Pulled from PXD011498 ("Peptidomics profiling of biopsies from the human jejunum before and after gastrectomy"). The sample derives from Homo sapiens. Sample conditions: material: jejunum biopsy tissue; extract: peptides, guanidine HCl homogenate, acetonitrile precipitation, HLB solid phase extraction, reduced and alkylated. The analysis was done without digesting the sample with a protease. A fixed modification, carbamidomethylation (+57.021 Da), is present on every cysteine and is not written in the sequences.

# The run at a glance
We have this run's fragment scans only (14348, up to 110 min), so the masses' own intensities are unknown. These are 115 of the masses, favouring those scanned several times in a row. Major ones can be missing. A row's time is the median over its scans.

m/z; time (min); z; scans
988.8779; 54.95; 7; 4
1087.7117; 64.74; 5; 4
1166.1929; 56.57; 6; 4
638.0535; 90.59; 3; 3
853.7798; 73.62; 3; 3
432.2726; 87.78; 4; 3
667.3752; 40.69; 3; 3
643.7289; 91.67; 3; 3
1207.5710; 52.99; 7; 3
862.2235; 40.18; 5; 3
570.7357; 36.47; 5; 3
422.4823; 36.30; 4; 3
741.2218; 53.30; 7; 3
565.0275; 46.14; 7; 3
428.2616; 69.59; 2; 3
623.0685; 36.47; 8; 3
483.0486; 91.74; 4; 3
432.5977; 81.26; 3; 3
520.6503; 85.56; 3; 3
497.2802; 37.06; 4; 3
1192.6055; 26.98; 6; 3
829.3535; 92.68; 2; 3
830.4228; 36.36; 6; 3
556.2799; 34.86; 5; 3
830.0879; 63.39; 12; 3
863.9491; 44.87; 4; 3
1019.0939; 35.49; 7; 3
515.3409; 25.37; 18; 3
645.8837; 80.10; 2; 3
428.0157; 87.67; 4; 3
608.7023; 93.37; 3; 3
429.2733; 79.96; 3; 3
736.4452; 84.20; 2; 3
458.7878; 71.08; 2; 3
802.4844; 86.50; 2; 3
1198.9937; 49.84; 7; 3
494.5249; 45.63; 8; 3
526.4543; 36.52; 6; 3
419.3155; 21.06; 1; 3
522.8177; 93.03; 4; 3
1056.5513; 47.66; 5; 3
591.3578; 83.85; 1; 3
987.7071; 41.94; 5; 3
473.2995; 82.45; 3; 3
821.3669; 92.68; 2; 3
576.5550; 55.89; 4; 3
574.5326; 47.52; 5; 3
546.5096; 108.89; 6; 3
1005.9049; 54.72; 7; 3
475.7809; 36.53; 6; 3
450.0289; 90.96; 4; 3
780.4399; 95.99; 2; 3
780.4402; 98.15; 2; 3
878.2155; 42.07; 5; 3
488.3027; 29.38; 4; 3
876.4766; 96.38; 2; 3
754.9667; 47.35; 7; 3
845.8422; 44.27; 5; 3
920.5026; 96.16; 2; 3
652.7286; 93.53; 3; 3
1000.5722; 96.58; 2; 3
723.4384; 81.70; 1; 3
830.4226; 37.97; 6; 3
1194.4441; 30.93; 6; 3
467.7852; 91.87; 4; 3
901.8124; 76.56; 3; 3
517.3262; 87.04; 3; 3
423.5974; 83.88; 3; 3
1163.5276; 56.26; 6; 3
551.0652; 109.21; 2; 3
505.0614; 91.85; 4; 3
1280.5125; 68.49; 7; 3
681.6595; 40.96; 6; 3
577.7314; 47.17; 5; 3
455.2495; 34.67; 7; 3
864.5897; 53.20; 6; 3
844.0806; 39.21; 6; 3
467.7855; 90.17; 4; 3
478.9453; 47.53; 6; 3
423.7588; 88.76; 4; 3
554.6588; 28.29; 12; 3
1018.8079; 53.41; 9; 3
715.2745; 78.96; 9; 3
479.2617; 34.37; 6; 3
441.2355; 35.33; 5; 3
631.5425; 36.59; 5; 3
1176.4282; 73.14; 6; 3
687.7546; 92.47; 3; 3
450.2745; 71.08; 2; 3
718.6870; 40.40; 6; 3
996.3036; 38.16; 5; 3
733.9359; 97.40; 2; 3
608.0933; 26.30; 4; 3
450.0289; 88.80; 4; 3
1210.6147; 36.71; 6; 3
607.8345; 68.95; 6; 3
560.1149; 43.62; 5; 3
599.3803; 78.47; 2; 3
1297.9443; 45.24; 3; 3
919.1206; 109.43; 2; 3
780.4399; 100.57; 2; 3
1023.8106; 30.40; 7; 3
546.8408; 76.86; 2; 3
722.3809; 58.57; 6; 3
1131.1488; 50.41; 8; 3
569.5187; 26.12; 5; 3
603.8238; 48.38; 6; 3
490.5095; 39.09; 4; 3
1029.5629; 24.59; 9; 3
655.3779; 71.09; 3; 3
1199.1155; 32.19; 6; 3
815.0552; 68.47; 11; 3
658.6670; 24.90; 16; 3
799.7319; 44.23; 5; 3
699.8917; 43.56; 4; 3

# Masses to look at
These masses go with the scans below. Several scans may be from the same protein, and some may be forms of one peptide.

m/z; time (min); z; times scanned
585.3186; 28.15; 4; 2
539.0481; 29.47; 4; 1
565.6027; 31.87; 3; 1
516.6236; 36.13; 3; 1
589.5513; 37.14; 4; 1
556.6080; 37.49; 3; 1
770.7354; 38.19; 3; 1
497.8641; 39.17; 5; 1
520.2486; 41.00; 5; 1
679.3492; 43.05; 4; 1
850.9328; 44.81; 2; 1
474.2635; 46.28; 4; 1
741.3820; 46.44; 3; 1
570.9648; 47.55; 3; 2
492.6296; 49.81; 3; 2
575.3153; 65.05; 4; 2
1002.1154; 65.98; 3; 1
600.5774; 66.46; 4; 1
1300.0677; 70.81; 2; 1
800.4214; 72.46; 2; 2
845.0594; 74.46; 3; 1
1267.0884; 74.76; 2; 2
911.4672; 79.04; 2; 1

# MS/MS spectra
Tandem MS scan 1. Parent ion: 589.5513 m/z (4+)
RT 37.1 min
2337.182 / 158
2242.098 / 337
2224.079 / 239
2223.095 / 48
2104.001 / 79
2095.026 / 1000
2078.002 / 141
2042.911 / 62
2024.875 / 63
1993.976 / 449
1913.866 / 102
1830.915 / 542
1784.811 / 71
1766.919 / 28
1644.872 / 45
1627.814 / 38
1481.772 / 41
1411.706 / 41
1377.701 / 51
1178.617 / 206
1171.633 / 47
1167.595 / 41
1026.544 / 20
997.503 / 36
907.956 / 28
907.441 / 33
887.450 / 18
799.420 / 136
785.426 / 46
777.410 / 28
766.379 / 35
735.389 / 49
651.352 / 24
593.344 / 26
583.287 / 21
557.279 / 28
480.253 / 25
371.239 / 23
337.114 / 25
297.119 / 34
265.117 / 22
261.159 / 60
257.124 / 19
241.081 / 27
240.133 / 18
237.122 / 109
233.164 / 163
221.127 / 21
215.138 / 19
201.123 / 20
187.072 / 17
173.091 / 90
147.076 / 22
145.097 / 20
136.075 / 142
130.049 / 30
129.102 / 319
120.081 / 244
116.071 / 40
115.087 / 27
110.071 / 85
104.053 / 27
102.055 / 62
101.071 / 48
Assignments:
  147.076 y1 +Q
  766.379 y12²⁺
  1644.872 y13 +L
  887.450 y14²⁺ +E
  1830.915 y15 +G
  1993.976 y16 +Y
  997.503 y16²⁺
  2095.026 y17 +T
  2242.098 y18 +F
  261.159 b2 +IF
  130.049 y1-NH3
  187.072 y2-NH3
  1627.814 y13-NH3
  907.441 y15-NH3²⁺
  2078.002 y17-NH3
  2224.079 y18-H2O
  233.164 a2
  237.122 int. TY-CO
  265.117 int. TY
  101.071 immonium Q
  102.055 immonium E
  104.053 immonium M
  120.081 immonium F
  136.075 immonium Y
Rank 1: IFTYGELQRMQEKERNKGQ - fairly confident, 90%
Source protein: Promotilin (MLN, P12872)

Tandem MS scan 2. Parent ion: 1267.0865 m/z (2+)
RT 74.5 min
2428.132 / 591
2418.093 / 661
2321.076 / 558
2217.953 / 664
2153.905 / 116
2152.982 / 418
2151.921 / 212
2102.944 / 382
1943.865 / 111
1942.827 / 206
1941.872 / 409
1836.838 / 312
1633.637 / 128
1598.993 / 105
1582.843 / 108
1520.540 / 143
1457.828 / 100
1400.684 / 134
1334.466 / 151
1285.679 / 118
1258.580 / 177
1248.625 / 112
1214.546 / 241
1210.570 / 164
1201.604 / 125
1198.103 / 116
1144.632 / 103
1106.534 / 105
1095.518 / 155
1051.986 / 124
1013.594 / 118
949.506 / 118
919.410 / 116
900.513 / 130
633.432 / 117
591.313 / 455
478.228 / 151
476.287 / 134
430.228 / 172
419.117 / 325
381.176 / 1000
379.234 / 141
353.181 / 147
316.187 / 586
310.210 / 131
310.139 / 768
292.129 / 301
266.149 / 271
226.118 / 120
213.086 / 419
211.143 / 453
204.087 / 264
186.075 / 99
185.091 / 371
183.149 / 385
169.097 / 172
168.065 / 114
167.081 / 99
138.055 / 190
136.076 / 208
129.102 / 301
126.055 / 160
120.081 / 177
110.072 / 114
Assignments:
  316.187 y3 +PLS
  430.228 y4 +N
  1334.466 y12
  1520.540 y13 +W
  1633.637 y14 +I
  1942.827 y17 +PLV
  2152.982 y19 +PL
  2321.076 y21 +PA
  2418.093 y22 +P
  213.086 b2 +DP
  310.139 b3 +P
  381.176 b4 +A
  478.228 b5 +P
  591.313 b6 +L
  900.513 b9 +PLV
  1013.594 b10 +I
  1943.865 b18
  2217.953 b20 +CN
  2428.132 b22 +PL
  1214.546 b22²⁺
  292.129 b3-H2O
  185.091 a2
  353.181 a4
  1258.580 p-NH3²⁺
  169.097 int. PA
  183.149 int. PL-CO
  211.143 int. PL
  266.149 int. PPA
  310.210 int. PLV
  379.234 int. PAPL
  476.287 int. PPAPL
  633.432 int. PLPLVI
  110.072 immonium H
Rank 1: DPPAPLPLVIWHGMGDSCCNPLS - confident, 99%
Source protein: Palmitoyl-protein thioesterase 1 (PPT1, P50897)

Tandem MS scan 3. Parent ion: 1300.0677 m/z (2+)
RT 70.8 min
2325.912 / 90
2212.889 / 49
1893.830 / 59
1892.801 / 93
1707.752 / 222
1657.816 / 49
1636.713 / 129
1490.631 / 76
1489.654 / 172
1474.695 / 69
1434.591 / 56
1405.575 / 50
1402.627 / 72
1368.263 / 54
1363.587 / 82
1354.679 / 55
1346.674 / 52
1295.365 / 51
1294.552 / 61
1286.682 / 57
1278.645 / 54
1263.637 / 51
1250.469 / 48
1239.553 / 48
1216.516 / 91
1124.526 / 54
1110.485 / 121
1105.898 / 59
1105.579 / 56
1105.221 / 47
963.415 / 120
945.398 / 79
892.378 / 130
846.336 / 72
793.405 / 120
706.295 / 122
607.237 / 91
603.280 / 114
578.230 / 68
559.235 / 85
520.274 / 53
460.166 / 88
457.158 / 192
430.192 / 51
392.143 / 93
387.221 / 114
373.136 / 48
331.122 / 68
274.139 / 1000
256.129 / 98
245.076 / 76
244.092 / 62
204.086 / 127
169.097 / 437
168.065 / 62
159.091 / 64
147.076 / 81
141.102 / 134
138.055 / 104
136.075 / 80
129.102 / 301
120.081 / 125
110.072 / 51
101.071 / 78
Assignments:
  274.139 y3 +PAS
  387.221 y4 +L
  793.405 y7 +KYD
  1124.526 y10 +EMA
  1239.553 y11 +D
  1402.627 y12 +Y
  1489.654 y13 +S
  1636.713 y14 +F
  1707.752 y15 +A
  1893.830 y16 +W
  430.192 b4
  559.235 b5 +E
  706.295 b6 +F
  892.378 b7 +W
  963.415 b8 +A
  1110.485 b9 +F
  2212.889 b18
  256.129 y3-H2O
  169.097 b2-H2O
  945.398 b8-H2O
  244.092 int. QD
  245.076 int. DE
  331.122 int. SQD
  373.136 int. QDE
  392.143 int. DEF
  460.166 int. SQDE
  520.274 int. KYDL
  101.071 immonium Q
  120.081 immonium F
  136.075 immonium Y
  159.091 immonium W
Rank 1: VSQDEFWAFSYDEMAKYDLPAS - confident, 99%
Source protein: Lysosomal acid lipase/cholesteryl ester hydrolase (LIPA, P38571)

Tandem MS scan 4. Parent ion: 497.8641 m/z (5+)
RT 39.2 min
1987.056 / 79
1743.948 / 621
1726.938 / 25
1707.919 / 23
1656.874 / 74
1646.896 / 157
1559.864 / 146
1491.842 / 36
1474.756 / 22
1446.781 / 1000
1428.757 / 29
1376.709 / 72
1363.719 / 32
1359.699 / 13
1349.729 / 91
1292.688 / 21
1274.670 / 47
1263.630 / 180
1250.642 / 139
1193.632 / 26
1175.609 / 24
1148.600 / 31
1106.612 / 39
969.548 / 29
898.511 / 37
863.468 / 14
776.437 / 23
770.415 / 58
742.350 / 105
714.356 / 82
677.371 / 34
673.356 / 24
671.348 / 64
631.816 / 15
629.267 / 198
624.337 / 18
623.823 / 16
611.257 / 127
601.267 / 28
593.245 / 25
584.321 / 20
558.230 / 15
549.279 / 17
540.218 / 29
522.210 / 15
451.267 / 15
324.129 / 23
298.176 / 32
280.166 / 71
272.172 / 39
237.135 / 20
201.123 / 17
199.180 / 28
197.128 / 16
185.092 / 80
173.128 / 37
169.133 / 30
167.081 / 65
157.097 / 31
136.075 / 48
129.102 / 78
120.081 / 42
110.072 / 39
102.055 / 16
Assignments:
  272.172 y2 +PR
  584.321 y5 +SPQ
  671.348 y6 +S
  770.415 y7 +V
  898.511 y8 +K
  969.548 y9 +A
  1106.612 y10 +H
  1193.632 y11 +S
  1349.729 y13 +VG
  1446.781 y14 +P
  1559.864 y15 +L
  1646.896 y16 +S
  1743.948 y17 +P
  324.129 b3 +EGH
  558.230 b5 +FS
  629.267 b6 +A
  742.350 b7 +L
  1726.938 y17-NH3
  863.468 y17-H2O²⁺
  540.218 b5-H2O
  611.257 b6-H2O
  102.055 a1
  714.356 a7
  129.102 int. VG-CO
  157.097 int. VG
  167.081 int. PS-H2O
  169.133 int. PV-CO
  173.128 int. SL-CO
  185.092 int. PS
  197.128 int. PV
  201.123 int. SL
  280.166 int. LPS-H2O
  298.176 int. LPS
  549.279 int. PVGSHA
  110.072 immonium H
  120.081 immonium F
Rank 1: EGHFSALPSLPVGSHAKVSSPQPR - confident, 99%
Source protein: Gastric inhibitory polypeptide (GIP, P09681)

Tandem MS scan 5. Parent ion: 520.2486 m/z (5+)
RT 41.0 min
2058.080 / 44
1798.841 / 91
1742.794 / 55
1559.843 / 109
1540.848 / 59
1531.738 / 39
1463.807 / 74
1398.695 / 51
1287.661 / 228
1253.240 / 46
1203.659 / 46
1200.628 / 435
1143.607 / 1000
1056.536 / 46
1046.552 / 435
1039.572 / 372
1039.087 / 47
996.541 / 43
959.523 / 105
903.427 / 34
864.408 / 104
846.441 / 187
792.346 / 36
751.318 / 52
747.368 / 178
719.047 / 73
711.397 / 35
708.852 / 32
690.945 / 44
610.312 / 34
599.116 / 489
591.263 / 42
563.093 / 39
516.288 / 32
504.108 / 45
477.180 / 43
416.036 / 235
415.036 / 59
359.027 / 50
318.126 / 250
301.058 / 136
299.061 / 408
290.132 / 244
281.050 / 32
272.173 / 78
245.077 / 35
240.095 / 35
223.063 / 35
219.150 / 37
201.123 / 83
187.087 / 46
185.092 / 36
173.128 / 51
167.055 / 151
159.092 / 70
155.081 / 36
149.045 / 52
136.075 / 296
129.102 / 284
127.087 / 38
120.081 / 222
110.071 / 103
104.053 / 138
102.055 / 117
Assignments:
  610.312 y4
  747.368 y5 +H
  846.441 y6 +V
  959.523 y7 +I
  1046.552 y8 +S
  1143.607 y9 +P
  1200.628 y10 +G
  1287.661 y11 +S
  708.852 y12²⁺ +E
  1531.738 y13 +D
  318.126 b2 +MW
  903.427 b7
  591.263 b9²⁺ +YD
  1398.695 y12-H2O
  290.132 a2
  127.087 int. GP-CO
  155.081 int. GP
  173.128 int. IS-CO
  185.092 int. PS
  201.123 int. IS
  245.077 int. DE
  102.055 immonium E
  104.053 immonium M
  110.071 immonium H
  120.081 immonium F
  136.075 immonium Y
  159.092 immonium W
Rank 1: MWISKQEYDESGPSIVHRKCF - fairly confident, 90%
Source protein: Actin, cytoplasmic 1 (ACTB, P60709) (or a close relative)

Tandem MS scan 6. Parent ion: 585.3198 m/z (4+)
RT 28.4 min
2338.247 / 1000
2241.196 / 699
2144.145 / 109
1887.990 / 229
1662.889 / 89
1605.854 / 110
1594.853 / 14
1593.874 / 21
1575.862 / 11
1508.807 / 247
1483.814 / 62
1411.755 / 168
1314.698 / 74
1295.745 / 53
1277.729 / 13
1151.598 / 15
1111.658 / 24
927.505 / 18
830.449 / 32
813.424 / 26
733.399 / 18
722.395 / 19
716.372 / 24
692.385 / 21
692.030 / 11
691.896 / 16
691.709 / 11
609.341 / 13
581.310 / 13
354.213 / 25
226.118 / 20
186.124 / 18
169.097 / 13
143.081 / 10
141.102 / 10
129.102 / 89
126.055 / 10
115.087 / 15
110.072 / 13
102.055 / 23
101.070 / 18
Assignments:
  722.395 y7
  1314.698 y13
  1411.755 y14 +P
  1508.807 y15 +P
  1605.854 y16 +P
  1662.889 y17 +G
  1887.990 y19 +PQ
  691.709 y21³⁺ +GK
  2144.145 y22 +A
  2241.196 y23 +P
  733.399 b8
  830.449 b9 +P
  927.505 b10 +P
  716.372 b8-NH3
  813.424 b9-NH3
  2338.247 p
  141.102 int. PA-CO
  169.097 int. PA
  186.124 int. GK
  226.118 int. PQ
  354.213 int. KPQ
  101.070 immonium Q
Rank 1: PPAGKPQGPPPPPQGGRPPRPAQG - fairly confident, 90%
Source protein: Basic salivary proline-rich protein 4 (PRB4, P10163)

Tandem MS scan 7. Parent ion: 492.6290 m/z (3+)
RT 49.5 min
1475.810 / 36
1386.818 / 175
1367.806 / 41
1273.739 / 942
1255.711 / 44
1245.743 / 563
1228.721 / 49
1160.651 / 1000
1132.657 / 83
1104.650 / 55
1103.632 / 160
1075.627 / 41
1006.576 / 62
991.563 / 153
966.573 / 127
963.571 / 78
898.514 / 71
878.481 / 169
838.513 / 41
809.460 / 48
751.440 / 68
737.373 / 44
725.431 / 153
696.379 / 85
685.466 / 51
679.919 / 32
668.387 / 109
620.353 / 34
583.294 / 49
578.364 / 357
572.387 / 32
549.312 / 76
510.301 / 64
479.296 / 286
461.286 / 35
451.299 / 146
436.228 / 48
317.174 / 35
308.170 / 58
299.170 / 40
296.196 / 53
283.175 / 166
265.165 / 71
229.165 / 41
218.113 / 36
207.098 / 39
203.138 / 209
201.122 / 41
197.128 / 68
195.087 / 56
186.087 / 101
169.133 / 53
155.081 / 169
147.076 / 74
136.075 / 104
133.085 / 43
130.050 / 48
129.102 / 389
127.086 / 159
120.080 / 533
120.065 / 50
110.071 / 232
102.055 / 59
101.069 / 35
Assignments:
  203.138 y2 +LA
  510.301 y5 +HGL
  751.440 y7 +LQ
  898.514 y8 +F
  155.081 b2 +GP
  283.175 b3 +K
  479.296 b5 +PV
  578.364 b6 +V
  725.431 b7 +F
  838.513 b8 +L
  966.573 b9 +Q
  1103.632 b10 +H
  1160.651 b11 +G
  1273.739 b12 +L
  1386.818 b13 +L
  265.165 b3-H2O
  133.085 b3-H2O²⁺
  461.286 b5-H2O
  127.086 a2
  451.299 a5
  1132.657 a11
  1245.743 a12
  169.133 int. PV-CO
  195.087 int. HG
  197.128 int. PV
  296.196 int. PVV
  308.170 int. HGL
  436.228 int. LQHG
  101.069 immonium Q
  110.071 immonium H
  120.080 immonium F
Rank 1: GPKPVVFLQHGLLA - confident, 99%
Source protein: Lysosomal acid lipase/cholesteryl ester hydrolase (LIPA, P38571)

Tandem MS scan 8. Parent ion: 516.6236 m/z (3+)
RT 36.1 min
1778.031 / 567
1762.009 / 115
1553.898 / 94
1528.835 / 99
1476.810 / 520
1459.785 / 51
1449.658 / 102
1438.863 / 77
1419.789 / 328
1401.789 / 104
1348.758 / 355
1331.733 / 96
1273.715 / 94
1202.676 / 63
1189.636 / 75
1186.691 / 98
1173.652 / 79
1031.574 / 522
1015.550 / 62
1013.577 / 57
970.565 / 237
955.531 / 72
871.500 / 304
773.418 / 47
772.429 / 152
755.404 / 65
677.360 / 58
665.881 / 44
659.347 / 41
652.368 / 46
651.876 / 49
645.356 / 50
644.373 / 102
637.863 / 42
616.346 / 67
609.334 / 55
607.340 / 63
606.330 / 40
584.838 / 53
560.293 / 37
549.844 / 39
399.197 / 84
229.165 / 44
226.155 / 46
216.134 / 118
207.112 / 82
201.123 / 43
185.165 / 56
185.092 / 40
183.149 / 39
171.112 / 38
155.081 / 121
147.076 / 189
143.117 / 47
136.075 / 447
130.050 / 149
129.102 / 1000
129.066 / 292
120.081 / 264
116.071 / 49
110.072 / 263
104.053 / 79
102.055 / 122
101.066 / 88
Assignments:
  147.076 y1 +Q
  644.373 y5
  772.429 y6 +Q
  871.500 y7 +V
  970.565 y8 +V
  549.844 y9²⁺ +K
  1348.758 y11 +YS
  1419.789 y12 +A
  1476.810 y13 +G
  129.066 b2 +AG
  677.360 b7
  1189.636 b11
  1401.789 b13 +LV
  130.050 y1-NH3
  755.404 y6-NH3
  584.838 y10-NH3²⁺
  1331.733 y11-NH3
  665.881 y11-H2O²⁺
  1459.785 y13-NH3
  560.293 b6-H2O
  659.347 b7-H2O
  216.134 int. SK
  102.055 immonium E
  136.075 immonium Y
Rank 1: AGAYSKVVQERLVQ - confident, 99%
Source protein: Palmitoyl-protein thioesterase 1 (PPT1, P50897)

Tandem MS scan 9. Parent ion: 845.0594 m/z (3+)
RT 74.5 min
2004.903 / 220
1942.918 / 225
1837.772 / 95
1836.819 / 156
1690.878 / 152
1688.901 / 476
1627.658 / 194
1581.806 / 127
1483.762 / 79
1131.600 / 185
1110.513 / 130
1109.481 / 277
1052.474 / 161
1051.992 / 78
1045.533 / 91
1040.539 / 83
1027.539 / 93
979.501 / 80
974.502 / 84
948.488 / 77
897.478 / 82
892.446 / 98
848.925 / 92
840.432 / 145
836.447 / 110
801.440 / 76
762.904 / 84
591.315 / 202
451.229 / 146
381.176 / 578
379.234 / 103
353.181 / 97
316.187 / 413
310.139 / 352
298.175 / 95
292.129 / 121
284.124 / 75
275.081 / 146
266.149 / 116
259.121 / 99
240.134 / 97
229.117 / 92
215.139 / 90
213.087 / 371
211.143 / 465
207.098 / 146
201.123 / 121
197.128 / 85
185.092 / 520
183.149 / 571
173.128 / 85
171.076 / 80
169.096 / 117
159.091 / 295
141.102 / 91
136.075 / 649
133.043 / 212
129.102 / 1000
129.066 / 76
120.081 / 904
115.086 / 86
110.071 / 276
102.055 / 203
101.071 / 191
Same neutral mass as scan 2, at another charge and at about the same time. The peaks in common include that scan's b2, b3, b4, b6 and y3.
Assignments:
  316.187 y3 +PLS
  213.087 b2 +DP
  310.139 b3 +P
  381.176 b4 +A
  591.315 b6 +PL
  801.440 b8 +PL
  762.904 b14²⁺
  1581.806 b15 +G
  848.925 b16²⁺ +D
  892.446 b17²⁺ +S
  1052.474 b19²⁺ +CC
  1109.481 b20²⁺ +N
  201.123 y2-H2O
  298.175 y3-H2O
  292.129 b3-H2O
  185.092 a2
  353.181 a4
  266.149 int. PPA
  379.234 int. PAPL
  110.071 immonium H
  133.043 immonium C(cam)
  159.091 immonium W
Rank 1: DPPAPLPLVIWHGMGDSCCNPLS - confident, 99%
Source protein: Palmitoyl-protein thioesterase 1 (PPT1, P50897)

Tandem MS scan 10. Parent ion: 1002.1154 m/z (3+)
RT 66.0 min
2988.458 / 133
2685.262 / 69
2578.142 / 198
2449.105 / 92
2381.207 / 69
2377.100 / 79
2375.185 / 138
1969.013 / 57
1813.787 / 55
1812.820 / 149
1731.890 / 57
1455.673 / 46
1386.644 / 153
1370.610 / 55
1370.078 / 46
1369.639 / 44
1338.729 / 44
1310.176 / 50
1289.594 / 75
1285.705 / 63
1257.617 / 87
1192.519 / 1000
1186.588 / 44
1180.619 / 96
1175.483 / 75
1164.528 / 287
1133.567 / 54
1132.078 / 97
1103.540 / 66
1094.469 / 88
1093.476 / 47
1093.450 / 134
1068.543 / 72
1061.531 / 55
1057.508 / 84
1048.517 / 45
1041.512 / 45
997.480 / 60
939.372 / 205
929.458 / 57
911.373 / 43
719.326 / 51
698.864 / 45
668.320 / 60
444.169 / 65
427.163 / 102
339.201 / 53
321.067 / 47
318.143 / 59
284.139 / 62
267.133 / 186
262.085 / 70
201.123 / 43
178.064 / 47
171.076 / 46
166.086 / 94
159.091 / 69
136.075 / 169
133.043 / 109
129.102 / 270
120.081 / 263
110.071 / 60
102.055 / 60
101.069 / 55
Assignments:
  166.086 y1 +F
  267.133 y2 +T
  427.163 y3 +C
  1094.469 y9
  1369.639 y11 +FK
  1812.820 y14 +PWC
  321.067 b2 +CC
  939.372 b7
  1093.450 b9 +PG
  1192.519 b10 +V
  2449.105 b20
  2578.142 b21 +E
  1175.483 b10-NH3
  133.043 a1
  1164.528 a10
  262.085 int. CT
  284.139 int. PW
  339.201 int. PLQ
  444.169 int. PWC
  668.320 int. PLQEAE
  719.326 int. PWCFK
  101.069 immonium Q
  102.055 immonium E
  120.081 immonium F
  159.091 immonium W
Rank 1: CCFDSRIPGVPWCFKPLQEAECTF - fairly confident, 90%
Source protein: Trefoil factor 3 (TFF3, Q07654)

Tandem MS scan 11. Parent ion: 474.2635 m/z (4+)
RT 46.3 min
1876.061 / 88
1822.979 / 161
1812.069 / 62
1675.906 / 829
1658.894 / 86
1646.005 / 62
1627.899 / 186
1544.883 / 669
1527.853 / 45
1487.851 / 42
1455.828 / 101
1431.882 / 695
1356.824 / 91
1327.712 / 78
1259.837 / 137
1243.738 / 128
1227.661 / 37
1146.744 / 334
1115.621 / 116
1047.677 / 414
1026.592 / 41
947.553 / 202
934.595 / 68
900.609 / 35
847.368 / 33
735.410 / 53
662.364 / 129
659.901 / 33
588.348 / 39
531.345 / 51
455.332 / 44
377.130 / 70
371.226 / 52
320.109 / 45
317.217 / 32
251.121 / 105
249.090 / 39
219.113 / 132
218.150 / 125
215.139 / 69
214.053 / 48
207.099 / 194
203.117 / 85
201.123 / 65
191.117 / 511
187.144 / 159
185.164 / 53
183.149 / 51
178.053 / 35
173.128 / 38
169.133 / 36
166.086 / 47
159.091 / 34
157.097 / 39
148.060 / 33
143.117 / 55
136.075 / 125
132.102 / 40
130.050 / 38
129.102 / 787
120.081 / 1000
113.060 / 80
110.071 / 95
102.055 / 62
Assignments:
  218.150 y2 +KA
  317.217 y3 +V
  531.345 y5 +TI
  1115.621 y11
  1243.738 y12 +K
  1356.824 y13 +L
  1487.851 y14 +M
  1544.883 y15 +G
  1675.906 y16 +M
  1822.979 y17 +F
  219.113 b2 +AF
  201.123 y2-NH3
  1527.853 y15-NH3
  1658.894 b16-H2O
  191.117 a2
  187.144 int. TI-CO
  215.139 int. TI
  320.109 int. MGM
  120.081 immonium F
Rank 1: AFMGMLKGDNLGKTIVKA - confident, 99%
Source protein: Prostaglandin reductase 1 (PTGR1, Q14914)

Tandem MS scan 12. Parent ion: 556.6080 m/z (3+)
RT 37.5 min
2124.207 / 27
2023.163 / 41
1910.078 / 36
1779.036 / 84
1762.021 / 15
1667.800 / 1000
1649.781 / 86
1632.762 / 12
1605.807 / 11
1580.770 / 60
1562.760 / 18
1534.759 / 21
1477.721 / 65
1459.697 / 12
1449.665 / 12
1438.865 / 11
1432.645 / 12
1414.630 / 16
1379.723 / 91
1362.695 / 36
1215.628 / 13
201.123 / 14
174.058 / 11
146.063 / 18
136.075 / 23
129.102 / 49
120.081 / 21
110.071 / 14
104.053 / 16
Assignments:
  1379.723 y11
  174.058 b1 +[+42.0106]-M
  1449.665 b11
  1562.760 b12 +L
  201.123 y2-H2O
  1215.628 y10-NH3
  1362.695 y11-NH3
  1477.721 y12-NH3
  1432.645 b11-NH3
  146.063 a1
  1667.800 p
  104.053 immonium M
  110.071 immonium H
  120.081 immonium F
Rank 1: [+42.0106]-MDFSRRSFHRSLS - fairly confident, 90%
Source protein: Keratin, type I cytoskeletal 20 (KRT20, P35900) (or a close relative)

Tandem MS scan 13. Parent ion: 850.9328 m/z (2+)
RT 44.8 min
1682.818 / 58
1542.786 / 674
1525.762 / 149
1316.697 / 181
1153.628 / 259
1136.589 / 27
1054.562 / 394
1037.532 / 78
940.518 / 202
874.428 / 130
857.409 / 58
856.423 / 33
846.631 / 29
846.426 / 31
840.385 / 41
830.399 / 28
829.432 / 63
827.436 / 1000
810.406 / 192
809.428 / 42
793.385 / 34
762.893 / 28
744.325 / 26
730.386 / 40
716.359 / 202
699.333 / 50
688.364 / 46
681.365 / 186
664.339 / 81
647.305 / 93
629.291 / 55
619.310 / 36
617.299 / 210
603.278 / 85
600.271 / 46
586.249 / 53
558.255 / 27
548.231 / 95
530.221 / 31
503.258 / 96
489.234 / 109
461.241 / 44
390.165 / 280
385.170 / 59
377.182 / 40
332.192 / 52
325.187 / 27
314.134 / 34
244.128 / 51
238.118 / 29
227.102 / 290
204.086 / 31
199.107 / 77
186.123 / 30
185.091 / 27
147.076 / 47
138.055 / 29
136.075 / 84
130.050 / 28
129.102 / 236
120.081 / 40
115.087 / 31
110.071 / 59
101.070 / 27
Assignments:
  147.076 y1 +Q
  332.192 y3 +GK
  503.258 y5 +GN
  617.299 y6 +N
  730.386 y7 +I
  827.436 y8 +P
  940.518 y9 +L
  1054.562 y10 +N
  1153.628 y11 +V
  1316.697 y12 +Y
  1542.786 y14 +PE
  385.170 b4
  548.231 b5 +Y
  647.305 b6 +V
  874.428 b8 +NL
  130.050 y1-NH3
  600.271 y6-NH3
  810.406 y8-NH3
  1037.532 y10-NH3
  1525.762 y14-NH3
  762.893 y14-H2O²⁺
  238.118 b3-H2O
  530.221 b5-H2O
  629.291 b6-H2O
  744.325 b7-NH3
  856.423 b8-H2O
  857.409 b8-NH3
  619.310 a6
  185.091 int. SP
  186.123 int. GK
  199.107 int. PE-CO
  227.102 int. PE
  314.134 int. SPE
  325.187 int. NLP
  377.182 int. YVN
  390.165 int. PEY
  489.234 int. PEYV
  603.278 int. PEYVN
  716.359 int. PEYVNL
  101.070 immonium Q
  136.075 immonium Y
Rank 1: ASPEYVNLPINGNGKQ - confident, 99%
Source protein: Glutathione S-transferase P (GSTP1, P09211)

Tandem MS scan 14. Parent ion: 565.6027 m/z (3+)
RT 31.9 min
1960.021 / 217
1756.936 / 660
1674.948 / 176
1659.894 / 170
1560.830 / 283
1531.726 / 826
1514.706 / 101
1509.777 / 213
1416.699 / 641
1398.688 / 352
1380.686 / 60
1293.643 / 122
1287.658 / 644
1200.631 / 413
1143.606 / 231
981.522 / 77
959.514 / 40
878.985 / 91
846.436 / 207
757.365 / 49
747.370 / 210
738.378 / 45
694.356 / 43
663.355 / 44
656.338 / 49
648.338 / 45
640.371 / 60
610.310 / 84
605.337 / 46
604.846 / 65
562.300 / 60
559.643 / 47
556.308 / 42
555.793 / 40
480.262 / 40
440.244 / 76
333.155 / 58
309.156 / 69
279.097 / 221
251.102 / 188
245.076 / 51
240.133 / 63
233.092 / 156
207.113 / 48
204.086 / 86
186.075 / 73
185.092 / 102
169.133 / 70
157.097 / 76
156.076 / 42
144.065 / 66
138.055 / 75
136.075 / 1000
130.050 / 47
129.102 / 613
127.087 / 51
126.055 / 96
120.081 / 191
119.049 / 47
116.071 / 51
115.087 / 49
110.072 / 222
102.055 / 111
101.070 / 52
Against scan 5, the neutral mass is about 902.42 Da lighter. Shared peaks include that scan's y4, y5, y6, y7, y9, y10, y11 and y13.
Assignments:
  610.310 y4
  747.370 y5 +H
  846.436 y6 +V
  959.514 y7 +I
  480.262 y7²⁺
  1143.606 y9 +PS
  1200.631 y10 +G
  1287.658 y11 +S
  1416.699 y12 +E
  1531.726 y13 +D
  279.097 b2 +YD
  1398.688 y12-H2O
  1514.706 y13-NH3
  757.365 y13-H2O²⁺
  251.102 a2
  157.097 int. PS-CO
  185.092 int. PS
  245.076 int. DE
  102.055 immonium E
  110.072 immonium H
  120.081 immonium F
  136.075 immonium Y
Rank 1: YDESGPSIVHRKCF - confident, 99%
Source protein: Actin, cytoplasmic 1 (ACTB, P60709) (or a close relative)

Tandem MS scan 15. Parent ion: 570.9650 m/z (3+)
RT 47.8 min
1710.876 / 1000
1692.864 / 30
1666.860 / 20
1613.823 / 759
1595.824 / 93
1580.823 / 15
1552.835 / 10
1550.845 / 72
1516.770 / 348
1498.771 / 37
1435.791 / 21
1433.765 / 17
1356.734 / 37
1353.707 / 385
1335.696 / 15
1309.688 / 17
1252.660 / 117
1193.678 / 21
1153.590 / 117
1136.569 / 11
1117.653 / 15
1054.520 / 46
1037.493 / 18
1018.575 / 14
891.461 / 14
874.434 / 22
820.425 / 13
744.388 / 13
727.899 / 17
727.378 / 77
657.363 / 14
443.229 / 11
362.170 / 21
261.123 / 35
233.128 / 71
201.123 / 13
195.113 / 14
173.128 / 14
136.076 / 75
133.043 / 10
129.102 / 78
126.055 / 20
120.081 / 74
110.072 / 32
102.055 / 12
Assignments:
  744.388 y6
  891.461 y7 +F
  1054.520 y8 +Y
  1153.590 y9 +V
  1252.660 y10 +V
  1353.707 y11 +T
  1516.770 y12 +Y
  1613.823 y13 +P
  195.113 b2 +PP
  657.363 b6
  820.425 b7 +Y
  874.434 y7-NH3
  1037.493 y8-NH3
  1136.569 y9-NH3
  1335.696 y11-H2O
  1498.771 y12-H2O
  1595.824 y13-H2O
  1710.876 p
  173.128 int. TV-CO
  201.123 int. TV
  233.128 int. PY-CO
  261.123 int. PY
  362.170 int. PYT
  120.081 immonium F
  133.043 immonium C(cam)
  136.076 immonium Y
Rank 1: PPYTVVYFPVRGRC - confident, 99%
Source protein: Glutathione S-transferase P (GSTP1, P09211)

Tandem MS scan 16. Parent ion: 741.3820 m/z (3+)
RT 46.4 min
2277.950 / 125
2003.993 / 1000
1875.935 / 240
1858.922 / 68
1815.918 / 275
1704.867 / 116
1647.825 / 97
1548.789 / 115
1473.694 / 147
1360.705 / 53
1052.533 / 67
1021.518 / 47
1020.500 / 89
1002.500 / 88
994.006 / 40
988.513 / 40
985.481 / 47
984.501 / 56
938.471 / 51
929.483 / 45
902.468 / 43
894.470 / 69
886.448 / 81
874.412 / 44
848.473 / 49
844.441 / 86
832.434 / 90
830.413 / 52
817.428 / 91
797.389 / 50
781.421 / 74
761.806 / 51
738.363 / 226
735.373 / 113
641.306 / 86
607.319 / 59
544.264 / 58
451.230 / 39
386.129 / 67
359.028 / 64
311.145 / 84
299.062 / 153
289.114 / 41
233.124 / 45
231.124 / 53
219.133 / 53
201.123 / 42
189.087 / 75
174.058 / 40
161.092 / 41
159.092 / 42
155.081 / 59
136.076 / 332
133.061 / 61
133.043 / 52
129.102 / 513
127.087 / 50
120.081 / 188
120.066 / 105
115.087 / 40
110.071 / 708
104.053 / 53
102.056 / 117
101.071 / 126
Assignments:
  120.066 y1 +T
  219.133 y2 +V
  189.087 b2 +ST
  607.319 b6
  735.373 b7 +Q
  1020.500 b10 +IGD
  1548.789 b14
  1875.935 b17 +PTE
  938.471 b17²⁺
  2003.993 b18 +Q
  1002.500 b18²⁺
  102.056 y1-H2O
  201.123 y2-H2O
  1858.922 b17-NH3
  161.092 a2
  101.071 immonium Q
  104.053 immonium M
  110.071 immonium H
Rank 1: STPAHIQIGDIQMRPTEQVT - fairly confident, 90%
Source protein: Dehydrogenase/reductase SDR family member 11 (DHRS11, Q6UWP2)

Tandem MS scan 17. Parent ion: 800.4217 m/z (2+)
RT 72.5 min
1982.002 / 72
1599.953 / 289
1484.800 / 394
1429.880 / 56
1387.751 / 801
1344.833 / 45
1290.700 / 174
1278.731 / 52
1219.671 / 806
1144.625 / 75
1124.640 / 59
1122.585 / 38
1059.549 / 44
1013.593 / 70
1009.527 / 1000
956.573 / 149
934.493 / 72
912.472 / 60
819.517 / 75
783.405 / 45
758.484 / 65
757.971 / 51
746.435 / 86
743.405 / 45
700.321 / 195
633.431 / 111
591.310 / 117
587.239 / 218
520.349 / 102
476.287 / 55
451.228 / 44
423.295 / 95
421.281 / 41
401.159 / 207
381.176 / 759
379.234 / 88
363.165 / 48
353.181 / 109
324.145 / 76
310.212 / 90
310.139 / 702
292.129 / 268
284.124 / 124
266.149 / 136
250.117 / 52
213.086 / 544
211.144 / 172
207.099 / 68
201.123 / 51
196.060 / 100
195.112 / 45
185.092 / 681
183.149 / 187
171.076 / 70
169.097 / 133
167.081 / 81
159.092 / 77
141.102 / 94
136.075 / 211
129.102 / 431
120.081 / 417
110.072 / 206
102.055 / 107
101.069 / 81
Relative to scan 9, this peptide measures about 933.33 Da lighter. Recurring here: that scan's b2, b3, b4 and b6.
Assignments:
  401.159 y4
  587.239 y5 +W
  700.321 y6 +I
  912.472 y8 +LV
  1009.527 y9 +P
  1219.671 y11 +PL
  1290.700 y12 +A
  1387.751 y13 +P
  1484.800 y14 +P
  213.086 b2 +DP
  310.139 b3 +P
  381.176 b4 +A
  591.310 b6 +PL
  1013.593 b10
  292.129 b3-H2O
  363.165 b4-H2O
  185.092 a2
  353.181 a4
  141.102 int. PA-CO
  169.097 int. PA
  183.149 int. PL-CO
  195.112 int. PP
  211.144 int. PL
  266.149 int. PPA
  310.212 int. PLV
  324.145 int. WH
  379.234 int. PAPL
  421.281 int. PLPL
  423.295 int. LPLV
  476.287 int. PPAPL
  520.349 int. PLPLV
  633.431 int. PLPLVI
  746.435 int. PLVIWH
  110.072 immonium H
  159.092 immonium W
Rank 1: DPPAPLPLVIWHGMG - confident, 99%
Source protein: Palmitoyl-protein thioesterase 1 (PPT1, P50897)

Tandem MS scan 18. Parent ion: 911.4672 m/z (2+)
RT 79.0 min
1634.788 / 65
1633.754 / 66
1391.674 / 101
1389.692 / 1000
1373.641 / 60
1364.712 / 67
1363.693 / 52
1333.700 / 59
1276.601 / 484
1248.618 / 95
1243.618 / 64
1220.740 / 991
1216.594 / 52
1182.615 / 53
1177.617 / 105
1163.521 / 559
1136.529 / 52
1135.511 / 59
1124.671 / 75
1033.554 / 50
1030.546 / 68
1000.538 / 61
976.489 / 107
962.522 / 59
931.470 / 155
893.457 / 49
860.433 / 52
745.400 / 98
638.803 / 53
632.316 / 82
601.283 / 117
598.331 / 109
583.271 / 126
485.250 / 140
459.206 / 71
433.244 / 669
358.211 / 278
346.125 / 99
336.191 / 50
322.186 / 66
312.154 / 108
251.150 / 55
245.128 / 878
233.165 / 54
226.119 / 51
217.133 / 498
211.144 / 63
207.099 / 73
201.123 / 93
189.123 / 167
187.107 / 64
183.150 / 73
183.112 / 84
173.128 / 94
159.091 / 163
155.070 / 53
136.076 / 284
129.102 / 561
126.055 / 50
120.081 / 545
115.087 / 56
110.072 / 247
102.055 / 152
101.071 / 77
Assignments:
  189.123 y2 +LG
  336.191 y3 +F
  433.244 y4 +P
  201.123 b2 +LS
  459.206 b4 +EE
  1163.521 b9
  1276.601 b10 +I
  638.803 b10²⁺
  1389.692 b11 +I
  183.112 b2-H2O
  312.154 b3-H2O
  173.128 a2
  183.150 int. IP-CO
  211.144 int. IP
  217.133 int. PF-CO
  245.128 int. PF
  251.150 int. HI
  322.186 int. AHI
  346.125 int. SEE
  358.211 int. IPF
  485.250 int. YAHI
  102.055 immonium E
  110.072 immonium H
  120.081 immonium F
  136.076 immonium Y
  159.091 immonium W
Rank 1: LSEEWFYAHIIPFLG - confident, 99%
Source protein: Palmitoyl-protein thioesterase 1 (PPT1, P50897)

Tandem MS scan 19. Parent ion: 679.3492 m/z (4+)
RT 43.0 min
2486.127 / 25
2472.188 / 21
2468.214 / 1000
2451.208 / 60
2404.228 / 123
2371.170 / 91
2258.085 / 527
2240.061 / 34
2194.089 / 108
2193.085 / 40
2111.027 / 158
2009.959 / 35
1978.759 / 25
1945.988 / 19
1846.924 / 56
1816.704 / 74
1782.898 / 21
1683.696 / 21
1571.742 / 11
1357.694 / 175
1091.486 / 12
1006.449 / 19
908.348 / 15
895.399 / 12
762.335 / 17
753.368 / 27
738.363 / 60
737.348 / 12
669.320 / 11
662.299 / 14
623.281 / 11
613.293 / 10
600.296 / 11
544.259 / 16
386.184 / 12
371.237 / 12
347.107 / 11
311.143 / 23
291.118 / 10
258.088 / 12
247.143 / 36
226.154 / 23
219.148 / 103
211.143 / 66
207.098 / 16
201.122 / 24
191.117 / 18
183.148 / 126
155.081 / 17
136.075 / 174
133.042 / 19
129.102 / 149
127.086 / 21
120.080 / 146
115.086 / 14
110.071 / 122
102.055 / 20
Assignments:
  1846.924 y15
  2009.959 y16 +Y
  2111.027 y17 +T
  2258.085 y18 +F
  753.368 y18³⁺
  2371.170 y19 +I
  2468.214 y20 +P
  247.143 b2 +FV
  2194.089 y18-CH4SO
  2240.061 y18-H2O
  2404.228 y20-CH4SO
  2451.208 y20-NH3
  219.148 a2
  183.148 int. PI-CO
  211.143 int. PI
  102.055 immonium E
  120.080 immonium F
  136.075 immonium Y
Rank 1: FVPIFTYGELQRM[+15.9949]QEKERNKGQ - fairly confident, 90%
Source protein: Promotilin (MLN, P12872)

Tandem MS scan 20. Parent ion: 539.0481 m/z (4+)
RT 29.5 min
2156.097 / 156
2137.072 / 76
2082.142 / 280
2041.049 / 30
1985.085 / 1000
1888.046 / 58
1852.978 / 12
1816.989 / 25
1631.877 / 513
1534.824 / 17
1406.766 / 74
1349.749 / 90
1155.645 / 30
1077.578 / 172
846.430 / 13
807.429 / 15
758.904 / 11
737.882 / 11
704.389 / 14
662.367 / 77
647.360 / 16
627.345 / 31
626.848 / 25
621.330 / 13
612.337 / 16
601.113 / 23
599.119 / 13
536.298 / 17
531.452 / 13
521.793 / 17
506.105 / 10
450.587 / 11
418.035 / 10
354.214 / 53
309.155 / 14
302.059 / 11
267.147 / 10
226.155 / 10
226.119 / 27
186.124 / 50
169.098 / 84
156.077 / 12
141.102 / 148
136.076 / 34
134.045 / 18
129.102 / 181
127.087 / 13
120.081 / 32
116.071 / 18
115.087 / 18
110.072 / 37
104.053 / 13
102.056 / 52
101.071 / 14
Assignments:
  116.071 y1 +P
  1155.645 y11
  626.848 y12²⁺ +P
  1349.749 y13 +P
  450.587 y13³⁺
  1406.766 y14 +G
  1534.824 y15 +Q
  1631.877 y16 +P
  1816.989 y18 +GK
  1888.046 y19 +A
  1985.085 y20 +P
  662.367 y20³⁺
  2082.142 y21 +P
  169.098 b2 +AP
  1077.578 b12-H2O
  141.102 a2
  186.124 int. GK
  226.119 int. PQ
  226.155 int. KP
  354.214 int. KPQ
  101.071 immonium Q
  627.345 y12²⁺ M+1
Rank 1: APPAGKPQGPPPPPQGGRPPRP - confident, 99%
Source protein: Basic salivary proline-rich protein 4 (PRB4, P10163)

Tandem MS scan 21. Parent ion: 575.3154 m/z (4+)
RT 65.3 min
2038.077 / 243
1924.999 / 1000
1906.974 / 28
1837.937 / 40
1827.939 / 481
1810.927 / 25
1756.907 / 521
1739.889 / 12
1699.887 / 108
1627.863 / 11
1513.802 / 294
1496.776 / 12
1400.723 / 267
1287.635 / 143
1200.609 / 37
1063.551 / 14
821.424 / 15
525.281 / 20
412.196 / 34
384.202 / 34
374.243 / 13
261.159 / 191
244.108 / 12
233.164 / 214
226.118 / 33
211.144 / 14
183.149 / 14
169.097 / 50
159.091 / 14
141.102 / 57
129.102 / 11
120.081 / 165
Assignments:
  821.424 y6
  1063.551 y8 +LE
  1200.609 y9 +H
  1287.635 y10 +S
  1400.723 y11 +L
  1513.802 y12 +I
  1699.887 y13 +W
  1756.907 y14 +G
  1827.939 y15 +A
  1924.999 y16 +P
  2038.077 y17 +L
  261.159 b2 +FL
  374.243 b3 +L
  1496.776 y12-NH3
  1739.889 y14-NH3
  1810.927 y15-NH3
  1906.974 y16-H2O
  233.164 a2
  141.102 int. PA-CO
  169.097 int. PA
  183.149 int. LP-CO
  211.144 int. LP
  226.118 int. PAG
  244.108 int. GW
  412.196 int. PAGW
  525.281 int. PAGWI
  120.081 immonium F
  159.091 immonium W
Rank 1: FLLPAGWILSHLETYRRPE - confident, 99%
Source protein: Cytochrome c oxidase subunit 8A, mitochondrial (COX8A, P10176)

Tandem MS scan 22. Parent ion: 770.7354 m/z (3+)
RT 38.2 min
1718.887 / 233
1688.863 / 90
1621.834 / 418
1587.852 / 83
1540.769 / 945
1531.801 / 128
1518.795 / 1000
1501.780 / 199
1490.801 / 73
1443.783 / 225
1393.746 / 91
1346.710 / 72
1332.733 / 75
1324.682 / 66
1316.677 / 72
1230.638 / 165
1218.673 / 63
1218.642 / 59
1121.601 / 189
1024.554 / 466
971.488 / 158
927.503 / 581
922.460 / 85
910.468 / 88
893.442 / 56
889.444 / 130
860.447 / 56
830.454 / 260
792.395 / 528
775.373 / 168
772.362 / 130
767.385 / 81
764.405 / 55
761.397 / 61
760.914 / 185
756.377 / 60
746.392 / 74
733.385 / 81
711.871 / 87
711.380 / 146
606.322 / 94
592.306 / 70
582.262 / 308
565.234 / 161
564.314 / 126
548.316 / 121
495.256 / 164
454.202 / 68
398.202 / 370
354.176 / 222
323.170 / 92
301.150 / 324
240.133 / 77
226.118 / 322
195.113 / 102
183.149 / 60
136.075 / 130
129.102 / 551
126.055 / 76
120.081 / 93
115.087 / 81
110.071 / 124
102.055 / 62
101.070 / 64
Assignments:
  301.150 y3 +PQG
  398.202 y4 +P
  495.256 y5 +P
  592.306 y6 +P
  971.488 y10
  1324.682 y14
  711.380 y15²⁺ +P
  1518.795 y16 +P
  454.202 b5
  582.262 b6 +Q
  792.395 b8 +PL
  889.444 b9 +P
  1621.834 b17
  1718.887 b18 +P
  1501.780 y16-NH3
  565.234 b6-NH3
  775.373 b8-NH3
  764.405 a8
  226.118 int. PAG
  323.170 int. PPQ
  354.176 int. PQQ
  548.316 int. PPPAGK
  564.314 int. PQQPL
  101.070 immonium Q
Rank 1: GGNPQQPLPPPAGKPQGPPPPPQG - confident, 99%
Source protein: Basic salivary proline-rich protein 3 (PRB3, Q04118)

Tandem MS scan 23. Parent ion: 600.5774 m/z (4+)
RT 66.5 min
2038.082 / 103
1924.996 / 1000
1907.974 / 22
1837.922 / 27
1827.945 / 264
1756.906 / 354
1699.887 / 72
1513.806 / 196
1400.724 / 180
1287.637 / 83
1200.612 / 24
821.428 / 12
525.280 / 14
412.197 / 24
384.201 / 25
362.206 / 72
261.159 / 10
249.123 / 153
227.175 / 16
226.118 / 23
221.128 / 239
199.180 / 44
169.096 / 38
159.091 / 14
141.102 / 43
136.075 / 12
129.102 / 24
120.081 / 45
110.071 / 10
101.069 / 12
Relative to scan 21, the neutral mass is about 101.05 Da heavier. Recurring here: that scan's y10, y11, y12, y13, y14, y15, y16 and y17. Shifted by that mass: scan 21's b2 to 362.206 (b3 here).
Assignments:
  821.428 y6
  1200.612 y9 +HLE
  1287.637 y10 +S
  1400.724 y11 +L
  1513.806 y12 +I
  1699.887 y13 +W
  1756.906 y14 +G
  1827.945 y15 +A
  1924.996 y16 +P
  2038.082 y17 +L
  249.123 b2 +TF
  362.206 b3 +L
  1907.974 y16-NH3
  221.128 a2
  141.102 int. PA-CO
  169.096 int. PA
  199.180 int. LL-CO
  226.118 int. PAG
  227.175 int. LL
  261.159 int. FL
  412.197 int. PAGW
  525.280 int. PAGWI
  110.071 immonium H
  120.081 immonium F
  136.075 immonium Y
  159.091 immonium W
Rank 1: TFLLPAGWILSHLETYRRPE - confident, 99%
Source protein: Cytochrome c oxidase subunit 8A, mitochondrial (COX8A, P10176)

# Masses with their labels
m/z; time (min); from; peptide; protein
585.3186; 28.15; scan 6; PPAGKPQGPPPPPQGGRPPRPAQG; PRB4
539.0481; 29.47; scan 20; APPAGKPQGPPPPPQGGRPPRP; PRB4
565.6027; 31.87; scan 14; YDESGPSIVHRKCF; ACTB (or a close relative)
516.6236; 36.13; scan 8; AGAYSKVVQERLVQ; PPT1
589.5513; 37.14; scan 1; IFTYGELQRMQEKERNKGQ; MLN
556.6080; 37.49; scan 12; [+42.0106]-MDFSRRSFHRSLS; KRT20 (or a close relative)
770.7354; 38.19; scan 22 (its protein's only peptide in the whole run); GGNPQQPLPPPAGKPQGPPPPPQG; PRB3 (rests on one peptide)
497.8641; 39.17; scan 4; EGHFSALPSLPVGSHAKVSSPQPR; GIP
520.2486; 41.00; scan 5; MWISKQEYDESGPSIVHRKCF; ACTB (or a close relative)
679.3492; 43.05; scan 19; FVPIFTYGELQRM[+15.9949]QEKERNKGQ; MLN
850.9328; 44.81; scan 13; ASPEYVNLPINGNGKQ; GSTP1
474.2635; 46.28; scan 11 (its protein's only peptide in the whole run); AFMGMLKGDNLGKTIVKA; PTGR1 (rests on one peptide)
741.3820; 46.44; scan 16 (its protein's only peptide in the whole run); STPAHIQIGDIQMRPTEQVT; DHRS11 (rests on one peptide)
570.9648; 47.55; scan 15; PPYTVVYFPVRGRC; GSTP1
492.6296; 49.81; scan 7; GPKPVVFLQHGLLA; LIPA
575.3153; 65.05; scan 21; FLLPAGWILSHLETYRRPE; COX8A
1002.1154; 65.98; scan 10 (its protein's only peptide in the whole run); CCFDSRIPGVPWCFKPLQEAECTF; TFF3 (rests on one peptide)
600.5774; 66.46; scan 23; TFLLPAGWILSHLETYRRPE; COX8A
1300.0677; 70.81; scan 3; VSQDEFWAFSYDEMAKYDLPAS; LIPA
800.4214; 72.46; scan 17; DPPAPLPLVIWHGMG; PPT1
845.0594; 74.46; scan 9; DPPAPLPLVIWHGMGDSCCNPLS; PPT1
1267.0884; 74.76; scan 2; DPPAPLPLVIWHGMGDSCCNPLS; PPT1
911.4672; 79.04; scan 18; LSEEWFYAHIIPFLG; PPT1

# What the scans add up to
- Scans 1 and 19: 2 peptides of Promotilin (MLN, P12872). These scans cover residues 26-47 of its 115 residues.
- Scans 2, 8, 9, 17 and 18: 4 peptides of Palmitoyl-protein thioesterase 1 (PPT1, P50897). These scans cover residues 28-50, 169-182 and 292-306 of its 306 residues.
- Scans 3 and 7: 2 peptides of Lysosomal acid lipase/cholesteryl ester hydrolase (LIPA, P38571). These scans cover residues 77-90 and 134-155 of its 399 residues.
- Scans 5 and 14: 2 peptides of Actin, cytoplasmic 1 (ACTB, P60709). These scans cover residues 355-375 of its 375 residues. Each could also come from a close relative.
- Scans 6 and 20: 2 peptides of Basic salivary proline-rich protein 4 (PRB4, P10163). These scans cover residues 281-305 of its 310 residues.
- Scans 13 and 15: 2 peptides of Glutathione S-transferase P (GSTP1, P09211). These scans cover residues 2-15 and 195-210 of its 210 residues.
- Scans 21 and 23: 2 peptides of Cytochrome c oxidase subunit 8A, mitochondrial (COX8A, P10176). These scans cover residues 50-69 of its 69 residues.